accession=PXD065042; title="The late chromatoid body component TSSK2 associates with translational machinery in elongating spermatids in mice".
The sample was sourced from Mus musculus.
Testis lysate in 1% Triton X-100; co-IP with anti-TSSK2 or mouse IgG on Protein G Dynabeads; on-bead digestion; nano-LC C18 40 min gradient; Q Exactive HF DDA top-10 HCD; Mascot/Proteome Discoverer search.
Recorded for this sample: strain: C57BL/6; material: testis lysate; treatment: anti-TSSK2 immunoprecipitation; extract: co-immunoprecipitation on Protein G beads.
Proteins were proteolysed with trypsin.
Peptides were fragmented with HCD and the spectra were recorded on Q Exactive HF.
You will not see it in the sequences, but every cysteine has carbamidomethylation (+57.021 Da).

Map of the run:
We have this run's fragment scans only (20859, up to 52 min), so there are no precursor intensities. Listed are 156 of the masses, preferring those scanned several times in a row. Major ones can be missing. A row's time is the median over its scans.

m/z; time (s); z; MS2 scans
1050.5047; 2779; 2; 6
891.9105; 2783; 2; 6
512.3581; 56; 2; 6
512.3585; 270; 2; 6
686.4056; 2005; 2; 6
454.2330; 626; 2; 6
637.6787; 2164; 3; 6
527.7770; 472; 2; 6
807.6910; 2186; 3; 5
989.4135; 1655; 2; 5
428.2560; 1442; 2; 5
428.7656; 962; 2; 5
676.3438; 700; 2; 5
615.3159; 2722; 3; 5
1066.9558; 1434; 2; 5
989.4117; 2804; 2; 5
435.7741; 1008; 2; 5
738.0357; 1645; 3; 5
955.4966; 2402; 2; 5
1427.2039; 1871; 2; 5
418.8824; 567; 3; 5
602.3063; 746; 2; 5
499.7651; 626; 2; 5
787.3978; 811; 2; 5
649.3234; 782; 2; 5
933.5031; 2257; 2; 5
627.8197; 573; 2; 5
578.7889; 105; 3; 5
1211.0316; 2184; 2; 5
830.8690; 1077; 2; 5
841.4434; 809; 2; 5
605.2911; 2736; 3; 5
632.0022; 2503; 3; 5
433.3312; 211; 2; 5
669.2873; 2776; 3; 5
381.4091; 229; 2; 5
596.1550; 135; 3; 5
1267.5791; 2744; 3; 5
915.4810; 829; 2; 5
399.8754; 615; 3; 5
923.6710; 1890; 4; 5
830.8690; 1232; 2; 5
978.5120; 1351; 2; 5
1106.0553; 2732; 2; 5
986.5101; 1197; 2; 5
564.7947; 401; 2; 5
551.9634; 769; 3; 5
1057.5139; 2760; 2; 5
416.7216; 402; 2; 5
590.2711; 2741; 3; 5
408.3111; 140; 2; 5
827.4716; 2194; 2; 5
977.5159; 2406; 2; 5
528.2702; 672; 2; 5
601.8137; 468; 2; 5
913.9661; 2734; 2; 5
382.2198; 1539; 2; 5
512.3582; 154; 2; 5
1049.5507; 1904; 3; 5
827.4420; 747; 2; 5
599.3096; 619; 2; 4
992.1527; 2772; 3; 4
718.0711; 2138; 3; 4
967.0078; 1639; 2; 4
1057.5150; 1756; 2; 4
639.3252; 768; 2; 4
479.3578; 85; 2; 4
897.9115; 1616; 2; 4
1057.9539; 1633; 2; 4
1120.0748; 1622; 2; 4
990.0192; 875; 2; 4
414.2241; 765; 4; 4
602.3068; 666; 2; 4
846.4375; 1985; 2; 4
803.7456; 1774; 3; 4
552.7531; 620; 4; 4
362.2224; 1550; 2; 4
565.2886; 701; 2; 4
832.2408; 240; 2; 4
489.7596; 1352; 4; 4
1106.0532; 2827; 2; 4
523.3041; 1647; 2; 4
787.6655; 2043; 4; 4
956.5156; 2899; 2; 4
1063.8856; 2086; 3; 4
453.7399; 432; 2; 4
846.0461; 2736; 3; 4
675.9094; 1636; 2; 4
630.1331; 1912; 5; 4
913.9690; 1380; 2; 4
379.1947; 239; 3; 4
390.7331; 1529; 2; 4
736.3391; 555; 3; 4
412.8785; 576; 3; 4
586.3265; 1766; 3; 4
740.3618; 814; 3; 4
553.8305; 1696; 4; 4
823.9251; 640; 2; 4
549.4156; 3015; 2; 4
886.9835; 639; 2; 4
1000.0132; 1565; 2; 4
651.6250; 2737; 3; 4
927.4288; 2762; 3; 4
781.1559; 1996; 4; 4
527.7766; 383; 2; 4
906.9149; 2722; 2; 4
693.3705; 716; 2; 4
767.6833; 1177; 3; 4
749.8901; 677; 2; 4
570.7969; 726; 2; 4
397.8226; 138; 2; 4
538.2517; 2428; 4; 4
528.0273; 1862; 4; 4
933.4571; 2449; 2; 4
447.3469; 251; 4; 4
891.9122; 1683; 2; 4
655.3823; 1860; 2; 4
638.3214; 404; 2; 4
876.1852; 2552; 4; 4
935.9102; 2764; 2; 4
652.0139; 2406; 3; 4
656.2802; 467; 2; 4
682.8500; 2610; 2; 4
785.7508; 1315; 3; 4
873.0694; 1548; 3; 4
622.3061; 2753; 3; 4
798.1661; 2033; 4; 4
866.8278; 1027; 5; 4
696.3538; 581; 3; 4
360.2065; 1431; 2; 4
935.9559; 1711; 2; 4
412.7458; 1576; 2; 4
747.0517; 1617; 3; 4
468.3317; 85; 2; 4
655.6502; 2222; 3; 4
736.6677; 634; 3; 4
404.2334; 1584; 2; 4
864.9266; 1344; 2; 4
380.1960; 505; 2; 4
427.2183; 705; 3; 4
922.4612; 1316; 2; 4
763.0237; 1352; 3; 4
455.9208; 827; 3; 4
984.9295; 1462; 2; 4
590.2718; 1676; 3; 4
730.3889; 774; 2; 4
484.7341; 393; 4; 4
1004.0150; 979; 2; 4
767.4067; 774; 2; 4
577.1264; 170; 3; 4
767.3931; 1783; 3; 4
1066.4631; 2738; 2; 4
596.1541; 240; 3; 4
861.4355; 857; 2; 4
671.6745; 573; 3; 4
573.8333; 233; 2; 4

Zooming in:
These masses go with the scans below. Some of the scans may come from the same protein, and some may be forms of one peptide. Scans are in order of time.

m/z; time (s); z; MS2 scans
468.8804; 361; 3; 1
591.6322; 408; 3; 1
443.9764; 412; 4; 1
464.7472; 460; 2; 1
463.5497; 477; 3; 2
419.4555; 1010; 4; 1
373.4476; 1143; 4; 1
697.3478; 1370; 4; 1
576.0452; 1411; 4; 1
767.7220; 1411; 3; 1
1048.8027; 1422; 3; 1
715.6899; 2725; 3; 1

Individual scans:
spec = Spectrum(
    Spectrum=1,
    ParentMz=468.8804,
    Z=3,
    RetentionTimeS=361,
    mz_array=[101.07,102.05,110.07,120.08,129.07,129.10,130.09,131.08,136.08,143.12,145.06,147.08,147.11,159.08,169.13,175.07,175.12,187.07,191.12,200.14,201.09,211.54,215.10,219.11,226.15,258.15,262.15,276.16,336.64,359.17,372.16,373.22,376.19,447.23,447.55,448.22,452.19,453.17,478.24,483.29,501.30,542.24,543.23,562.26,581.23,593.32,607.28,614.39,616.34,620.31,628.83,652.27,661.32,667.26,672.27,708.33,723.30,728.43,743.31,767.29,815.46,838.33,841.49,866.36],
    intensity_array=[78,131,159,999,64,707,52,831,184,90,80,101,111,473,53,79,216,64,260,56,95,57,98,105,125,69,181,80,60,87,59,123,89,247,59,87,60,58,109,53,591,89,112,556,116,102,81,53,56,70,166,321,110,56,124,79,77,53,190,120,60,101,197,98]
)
Best hit: DGYRKNEGYM[Oxidation]R
Chance of being right: 0.90
Fragment ions: y1 175.12 | y4 542.24 | b5 620.31 | y4-CH4SO 478.24 | y5-CH4SO 607.28 | b6-NH3++ 359.17 | a2 145.06 | prec-CH4SO+++ 447.55 | Imm-E 102.05 | Imm-Y 136.08

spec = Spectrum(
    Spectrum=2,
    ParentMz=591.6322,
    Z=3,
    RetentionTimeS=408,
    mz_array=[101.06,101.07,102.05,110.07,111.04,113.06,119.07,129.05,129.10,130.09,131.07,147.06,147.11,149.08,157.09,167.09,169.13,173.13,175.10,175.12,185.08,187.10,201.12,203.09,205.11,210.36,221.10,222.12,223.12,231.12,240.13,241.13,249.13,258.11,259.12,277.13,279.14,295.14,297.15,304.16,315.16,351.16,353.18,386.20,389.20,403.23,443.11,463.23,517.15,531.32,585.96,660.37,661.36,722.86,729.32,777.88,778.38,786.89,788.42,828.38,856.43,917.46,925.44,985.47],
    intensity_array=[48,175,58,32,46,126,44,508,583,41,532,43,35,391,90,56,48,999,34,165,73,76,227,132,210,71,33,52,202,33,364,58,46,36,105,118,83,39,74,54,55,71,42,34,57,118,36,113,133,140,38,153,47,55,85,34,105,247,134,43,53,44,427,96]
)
Best hit: SLQERNQEQEKVER
Chance of being right: 0.99
Fragment ions: y1 175.12 | y2 304.16 | y3 403.23 | y4 531.32 | y5 660.37 | y6 788.42 | y7 917.46 | y11++ 722.86 | y12++ 786.89 | b2 201.12 | b7 856.43 | b8 985.47 | y3-NH3 386.20 | y12-H2O++ 777.88 | y12-NH3++ 778.38 | a2 173.13 | prec-NH3+++ 585.96 | Imm-Q 101.07 | Imm-E 102.05

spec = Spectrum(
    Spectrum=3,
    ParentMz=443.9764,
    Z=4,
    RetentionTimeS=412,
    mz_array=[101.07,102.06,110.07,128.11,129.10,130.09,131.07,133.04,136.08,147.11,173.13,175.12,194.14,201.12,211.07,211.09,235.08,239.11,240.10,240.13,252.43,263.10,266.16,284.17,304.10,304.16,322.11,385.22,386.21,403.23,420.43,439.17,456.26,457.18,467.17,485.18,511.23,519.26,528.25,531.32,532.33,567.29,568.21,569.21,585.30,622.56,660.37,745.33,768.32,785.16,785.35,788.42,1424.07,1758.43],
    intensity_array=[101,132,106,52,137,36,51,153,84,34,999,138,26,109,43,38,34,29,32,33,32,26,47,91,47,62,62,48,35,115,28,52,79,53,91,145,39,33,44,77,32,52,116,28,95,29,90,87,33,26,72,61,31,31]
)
Same neutral mass as scan 2, in a different charge state and at about the same time. The peaks in common include that scan's b2, y1, y2, y3, y4, y5 and y6.
Best hit: SLQERNQEQEKVER
Chance of being right: 0.99
Fragment ions: y1 175.12 | y2 304.16 | y3 403.23 | y4 531.32 | y4++ 266.16 | y5 660.37 | y6 788.42 | b2 201.12 | y3-H2O 385.22 | y3-NH3 386.21 | a2 173.13 | internal QERN 528.25 | Imm-Q 101.07 | Imm-E 102.06

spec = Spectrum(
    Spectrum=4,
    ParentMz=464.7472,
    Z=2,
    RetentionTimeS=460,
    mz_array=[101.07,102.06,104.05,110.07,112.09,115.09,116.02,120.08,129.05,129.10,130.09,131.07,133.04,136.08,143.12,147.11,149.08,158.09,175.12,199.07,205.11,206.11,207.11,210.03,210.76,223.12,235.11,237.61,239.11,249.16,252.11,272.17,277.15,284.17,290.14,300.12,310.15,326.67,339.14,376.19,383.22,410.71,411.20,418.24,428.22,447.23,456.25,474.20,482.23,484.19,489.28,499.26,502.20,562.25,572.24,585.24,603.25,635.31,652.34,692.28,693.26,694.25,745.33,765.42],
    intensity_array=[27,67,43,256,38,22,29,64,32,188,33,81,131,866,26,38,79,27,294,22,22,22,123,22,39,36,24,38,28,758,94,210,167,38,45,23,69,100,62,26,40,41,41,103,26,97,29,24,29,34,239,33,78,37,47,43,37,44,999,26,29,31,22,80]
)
Best hit: YIYAKDR
Chance of being right: 0.99
Fragment ions: y1 175.12 | y2 290.14 | y3 418.24 | y4 489.28 | y5 652.34 | y5++ 326.67 | y6 765.42 | y6++ 383.22 | b2 277.15 | y1-NH3 158.09 | y5-NH3 635.31 | a2 249.16 | internal YA-CO 207.11 | internal YA 235.11 | Imm-R-NH3 112.09 | Imm-Y 136.08

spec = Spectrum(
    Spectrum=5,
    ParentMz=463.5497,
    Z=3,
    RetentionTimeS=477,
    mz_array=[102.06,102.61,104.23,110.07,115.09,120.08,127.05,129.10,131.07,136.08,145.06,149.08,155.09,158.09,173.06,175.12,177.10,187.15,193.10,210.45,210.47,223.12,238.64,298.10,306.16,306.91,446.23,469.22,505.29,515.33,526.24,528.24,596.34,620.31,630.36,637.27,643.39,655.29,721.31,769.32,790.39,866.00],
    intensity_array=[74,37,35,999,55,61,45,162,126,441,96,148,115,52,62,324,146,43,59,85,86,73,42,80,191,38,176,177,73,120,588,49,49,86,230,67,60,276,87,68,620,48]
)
Relative to scan 1, the neutral mass is about 15.99 Da lighter. The peaks in common include scan 1's b5 and y1. Moved by the same mass: scan 1's y4 to 526.24.
Best hit: DGYRKNEGYMR
Chance of being right: 0.99
Fragment ions: y1 175.12 | y2 306.16 | y3 469.22 | y4 526.24 | y5 655.29 | b2 173.06 | b5 620.31 | y1-NH3 158.09 | y5-H2O 637.27 | a2 145.06 | Imm-E 102.06 | Imm-Y 136.08

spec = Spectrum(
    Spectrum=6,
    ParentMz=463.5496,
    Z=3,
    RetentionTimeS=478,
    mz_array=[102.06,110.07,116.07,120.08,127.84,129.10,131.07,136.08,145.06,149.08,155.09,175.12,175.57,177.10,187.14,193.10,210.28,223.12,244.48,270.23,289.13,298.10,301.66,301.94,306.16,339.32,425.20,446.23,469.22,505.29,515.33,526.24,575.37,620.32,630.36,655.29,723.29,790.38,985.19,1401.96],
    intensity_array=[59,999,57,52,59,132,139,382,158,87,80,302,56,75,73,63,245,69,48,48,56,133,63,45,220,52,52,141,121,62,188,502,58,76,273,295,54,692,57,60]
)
Same precursor as scan 5 and at about the same time. The peaks in common include that scan's b5, y1, y2, y3, y4 and y5.
Best hit: DGYRKNEGYMR
Chance of being right: 0.99
Fragment ions: y1 175.12 | y2 306.16 | y3 469.22 | y4 526.24 | y5 655.29 | b5 620.32 | y2-NH3 289.13 | b5-H2O++ 301.66 | a2 145.06 | internal GYRK 505.29 | Imm-E 102.06 | Imm-Y 136.08

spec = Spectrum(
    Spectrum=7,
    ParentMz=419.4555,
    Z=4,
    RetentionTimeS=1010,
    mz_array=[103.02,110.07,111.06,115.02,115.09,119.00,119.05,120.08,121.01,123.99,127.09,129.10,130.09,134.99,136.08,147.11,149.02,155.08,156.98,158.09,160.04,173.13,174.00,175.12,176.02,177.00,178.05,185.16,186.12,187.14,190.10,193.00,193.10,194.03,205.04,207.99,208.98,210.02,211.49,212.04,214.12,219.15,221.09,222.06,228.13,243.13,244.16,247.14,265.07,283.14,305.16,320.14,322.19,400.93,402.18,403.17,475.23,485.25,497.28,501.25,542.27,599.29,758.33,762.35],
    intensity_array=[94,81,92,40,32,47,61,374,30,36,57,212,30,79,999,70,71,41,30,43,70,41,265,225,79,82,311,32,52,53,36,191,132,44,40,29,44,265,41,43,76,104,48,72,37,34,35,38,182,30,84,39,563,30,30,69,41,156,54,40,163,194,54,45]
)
Best hit: VFDHKQGTYGGYFR
Chance of being right: 0.99
Fragment ions: y1 175.12 | y2 322.19 | y3 485.25 | y3++ 243.13 | y4 542.27 | y5 599.29 | y6 762.35 | b2 247.14 | y1-NH3 158.09 | a2 219.15 | internal YG-CO 193.10 | internal YG 221.09 | Imm-H 110.07 | Imm-F 120.08 | Imm-Y 136.08

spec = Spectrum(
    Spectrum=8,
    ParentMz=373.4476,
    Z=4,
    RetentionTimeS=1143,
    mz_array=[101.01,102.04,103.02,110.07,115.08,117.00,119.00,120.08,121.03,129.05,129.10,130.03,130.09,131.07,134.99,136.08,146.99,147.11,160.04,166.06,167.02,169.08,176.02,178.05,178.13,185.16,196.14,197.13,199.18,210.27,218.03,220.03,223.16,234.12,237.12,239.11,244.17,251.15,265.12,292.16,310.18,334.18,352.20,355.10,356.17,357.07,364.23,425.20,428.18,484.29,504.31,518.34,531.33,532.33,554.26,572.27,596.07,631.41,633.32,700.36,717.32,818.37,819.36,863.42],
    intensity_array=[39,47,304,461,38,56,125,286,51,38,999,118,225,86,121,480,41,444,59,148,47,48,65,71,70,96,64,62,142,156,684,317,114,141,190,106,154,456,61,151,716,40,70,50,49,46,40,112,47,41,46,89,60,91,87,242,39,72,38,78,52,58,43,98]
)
Best hit: ILHTYYKFDYK
Chance of being right: 0.98
Fragment ions: y1 147.11 | y2 310.18 | y3 425.20 | y4 572.27 | y5 700.36 | y6 863.42 | b3 364.23 | y1-H2O 129.10 | y1-NH3 130.09 | y2-H2O 292.16 | y4-H2O 554.26 | a2 199.18 | internal LHT-H2O 334.18 | internal LHT 352.20 | internal TYY 428.18 | Imm-H 110.07 | Imm-F 120.08 | Imm-Y 136.08

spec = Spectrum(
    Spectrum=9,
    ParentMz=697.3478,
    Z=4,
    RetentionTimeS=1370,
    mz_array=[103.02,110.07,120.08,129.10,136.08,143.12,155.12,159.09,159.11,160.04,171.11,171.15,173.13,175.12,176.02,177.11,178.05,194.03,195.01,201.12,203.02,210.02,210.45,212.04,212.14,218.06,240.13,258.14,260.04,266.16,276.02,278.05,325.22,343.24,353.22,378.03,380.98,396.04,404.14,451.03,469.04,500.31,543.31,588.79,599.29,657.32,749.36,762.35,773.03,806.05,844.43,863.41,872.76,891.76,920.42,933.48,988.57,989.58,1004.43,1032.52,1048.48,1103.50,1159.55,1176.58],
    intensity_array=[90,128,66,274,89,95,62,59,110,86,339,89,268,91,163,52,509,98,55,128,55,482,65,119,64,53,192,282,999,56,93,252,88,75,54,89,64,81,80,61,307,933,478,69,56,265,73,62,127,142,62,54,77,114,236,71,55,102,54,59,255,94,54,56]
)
Relative to scan 7, the neutral mass is about 1111.57 Da heavier. Recurring here: that scan's y1, y5 and y6.
Best hit: LGSLVENNERVFDHKQGTYGGYFR
Chance of being right: 0.99
Fragment ions: y1 175.12 | y5 599.29 | y6 762.35 | y8 920.42 | y9 1048.48 | y10 1176.58 | y10++ 588.79 | y11++ 657.32 | y19+++ 773.03 | y20+++ 806.05 | y22+++ 872.76 | y23+++ 891.76 | b2 171.11 | b3 258.14 | y10-NH3 1159.55 | b3-H2O 240.13 | b4-H2O 353.22 | a2 143.12 | Imm-H 110.07 | Imm-F 120.08 | Imm-Y 136.08

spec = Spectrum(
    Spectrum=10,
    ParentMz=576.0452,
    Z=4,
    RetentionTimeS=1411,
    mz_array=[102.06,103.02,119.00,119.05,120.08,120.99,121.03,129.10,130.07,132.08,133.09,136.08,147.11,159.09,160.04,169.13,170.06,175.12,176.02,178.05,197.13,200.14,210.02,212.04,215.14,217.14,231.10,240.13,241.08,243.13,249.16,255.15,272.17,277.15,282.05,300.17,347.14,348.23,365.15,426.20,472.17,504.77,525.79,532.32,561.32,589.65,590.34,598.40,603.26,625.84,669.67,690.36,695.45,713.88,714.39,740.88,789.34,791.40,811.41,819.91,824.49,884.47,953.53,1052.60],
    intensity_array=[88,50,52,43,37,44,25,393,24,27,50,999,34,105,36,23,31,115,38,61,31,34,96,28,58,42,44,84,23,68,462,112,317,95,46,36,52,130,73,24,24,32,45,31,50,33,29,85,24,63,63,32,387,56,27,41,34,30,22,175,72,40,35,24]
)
Best hit: YLEEKGTTEEICQIYLRR
Chance of being right: 0.99
Fragment ions: y1 175.12 | y7++ 504.77 | y8++ 561.32 | y9++ 625.84 | y10++ 690.36 | y11++ 740.88 | y12++ 791.40 | y13++ 819.91 | y14+++ 589.65 | b2 277.15 | y4-NH3 590.34 | y13-NH3++ 811.41 | a2 249.16 | Imm-E 102.06 | Imm-Y 136.08

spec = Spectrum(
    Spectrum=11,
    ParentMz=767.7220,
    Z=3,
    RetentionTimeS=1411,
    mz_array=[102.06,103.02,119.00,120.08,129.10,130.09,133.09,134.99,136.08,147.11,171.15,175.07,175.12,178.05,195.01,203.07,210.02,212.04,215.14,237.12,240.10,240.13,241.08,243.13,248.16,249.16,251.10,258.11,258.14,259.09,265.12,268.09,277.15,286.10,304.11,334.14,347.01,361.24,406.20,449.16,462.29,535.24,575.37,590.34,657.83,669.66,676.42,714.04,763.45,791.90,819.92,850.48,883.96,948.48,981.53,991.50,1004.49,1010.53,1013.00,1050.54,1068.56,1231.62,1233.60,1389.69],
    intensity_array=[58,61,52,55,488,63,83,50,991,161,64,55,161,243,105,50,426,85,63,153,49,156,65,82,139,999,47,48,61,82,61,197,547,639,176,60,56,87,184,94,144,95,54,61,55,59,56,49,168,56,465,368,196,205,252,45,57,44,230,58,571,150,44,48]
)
The same neutral mass as scan 10, at another charge and at about the same time. Shared peaks include that scan's b2, y1 and y13++.
Best hit: YLEEKGTTEEICQIYLRR
Chance of being right: 0.90
Fragment ions: y1 175.12 | y13++ 819.92 | y14++ 883.96 | y15++ 948.48 | y16++ 1013.00 | b2 277.15 | b3 406.20 | b4 535.24 | y4-NH3 590.34 | y16-NH3++ 1004.49 | a2 249.16 | Imm-E 102.06 | Imm-Y 136.08
Likely interfering peptide: DSTYSMSSTLTLTK [z=2] - y1 147.11 | b2 203.07 | y2 248.16 | b3 304.11 | y3 361.24 | y4 462.29 | y5 575.37 | y6 676.42 | y7 763.45 | y8 850.48 | y9 981.53 | y10 1068.56 | y11 1231.62

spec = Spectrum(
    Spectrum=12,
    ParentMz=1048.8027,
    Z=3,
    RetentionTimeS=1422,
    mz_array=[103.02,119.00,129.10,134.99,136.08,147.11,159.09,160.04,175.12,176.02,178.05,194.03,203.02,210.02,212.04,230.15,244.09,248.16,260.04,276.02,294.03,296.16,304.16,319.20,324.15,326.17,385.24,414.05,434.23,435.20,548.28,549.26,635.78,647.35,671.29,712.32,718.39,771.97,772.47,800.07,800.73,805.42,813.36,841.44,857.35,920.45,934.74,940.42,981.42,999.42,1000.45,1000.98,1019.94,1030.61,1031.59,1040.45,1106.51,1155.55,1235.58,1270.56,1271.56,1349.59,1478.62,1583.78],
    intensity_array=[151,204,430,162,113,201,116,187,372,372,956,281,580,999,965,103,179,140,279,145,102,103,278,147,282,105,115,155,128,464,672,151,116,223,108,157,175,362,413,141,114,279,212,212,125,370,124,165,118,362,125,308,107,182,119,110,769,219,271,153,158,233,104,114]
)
Best hit: [Gln->pyro-Glu]-QLTPPEGSSKSEQDQAENEGEDSAVLMER
Chance of being right: 0.90
Fragment ions: y1 175.12 | y2 304.16 | y3 435.20 | y4 548.28 | y5 647.35 | y6 718.39 | y7 805.42 | y8 920.45 | y10 1106.51 | y12 1349.59 | y13 1478.62 | y26+++ 940.42 | b3 326.17 | b19++ 1019.94 | internal TPP 296.16 | internal PPE 324.15

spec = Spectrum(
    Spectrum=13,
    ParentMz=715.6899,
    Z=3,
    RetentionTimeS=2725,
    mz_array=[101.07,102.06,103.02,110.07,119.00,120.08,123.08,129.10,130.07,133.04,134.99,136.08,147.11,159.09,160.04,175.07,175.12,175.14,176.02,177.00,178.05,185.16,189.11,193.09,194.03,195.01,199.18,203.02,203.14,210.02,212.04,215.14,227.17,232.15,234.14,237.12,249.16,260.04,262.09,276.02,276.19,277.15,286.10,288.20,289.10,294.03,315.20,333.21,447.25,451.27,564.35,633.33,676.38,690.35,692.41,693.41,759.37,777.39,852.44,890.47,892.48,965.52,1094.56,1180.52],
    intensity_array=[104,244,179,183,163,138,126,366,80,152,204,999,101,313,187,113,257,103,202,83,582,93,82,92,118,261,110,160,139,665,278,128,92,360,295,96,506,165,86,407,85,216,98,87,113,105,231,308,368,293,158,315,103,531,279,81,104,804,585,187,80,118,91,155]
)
Best hit: YLEEKGTTEEICQIYLR
Chance of being right: 0.99
Fragment ions: y1 175.12 | y2 288.20 | y3 451.27 | y4 564.35 | y5 692.41 | y6 852.44 | y7 965.52 | y8 1094.56 | b2 277.15 | b10 1180.52 | a2 249.16 | Imm-Q 101.07 | Imm-E 102.06 | Imm-C(cam) 133.04 | Imm-Y 136.08

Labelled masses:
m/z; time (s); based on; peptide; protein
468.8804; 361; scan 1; DGYRKNEGYM[Oxidation]R; Eif3c
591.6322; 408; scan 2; SLQERNQEQEKVER; Eif3c
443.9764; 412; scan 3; SLQERNQEQEKVER; Eif3c
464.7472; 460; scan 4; YIYAKDR; Eif3c
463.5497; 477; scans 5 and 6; DGYRKNEGYMR; Eif3c
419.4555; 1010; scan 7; VFDHKQGTYGGYFR; Eif3c
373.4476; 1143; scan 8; ILHTYYKFDYK; Eif3c
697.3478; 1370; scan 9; LGSLVENNERVFDHKQGTYGGYFR; Eif3c
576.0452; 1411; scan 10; YLEEKGTTEEICQIYLRR; Eif3c
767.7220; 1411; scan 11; YLEEKGTTEEICQIYLRR; Eif3c
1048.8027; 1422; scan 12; [Gln->pyro-Glu]-QLTPPEGSSKSEQDQAENEGEDSAVLMER; Eif3c
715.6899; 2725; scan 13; YLEEKGTTEEICQIYLR; Eif3c

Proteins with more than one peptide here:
- Scans 1, 2, 3, 4, 5, 6, 7, 8, 9, 10, 11, 12 and 13: 9 peptides of Eukaryotic translation initiation factor 3 subunit C (Eif3c, Q8R1B4). These scans cover residues 487-515, 520-548, 552-558, 652-665, 861-884 and 888-898 of its 911 residues.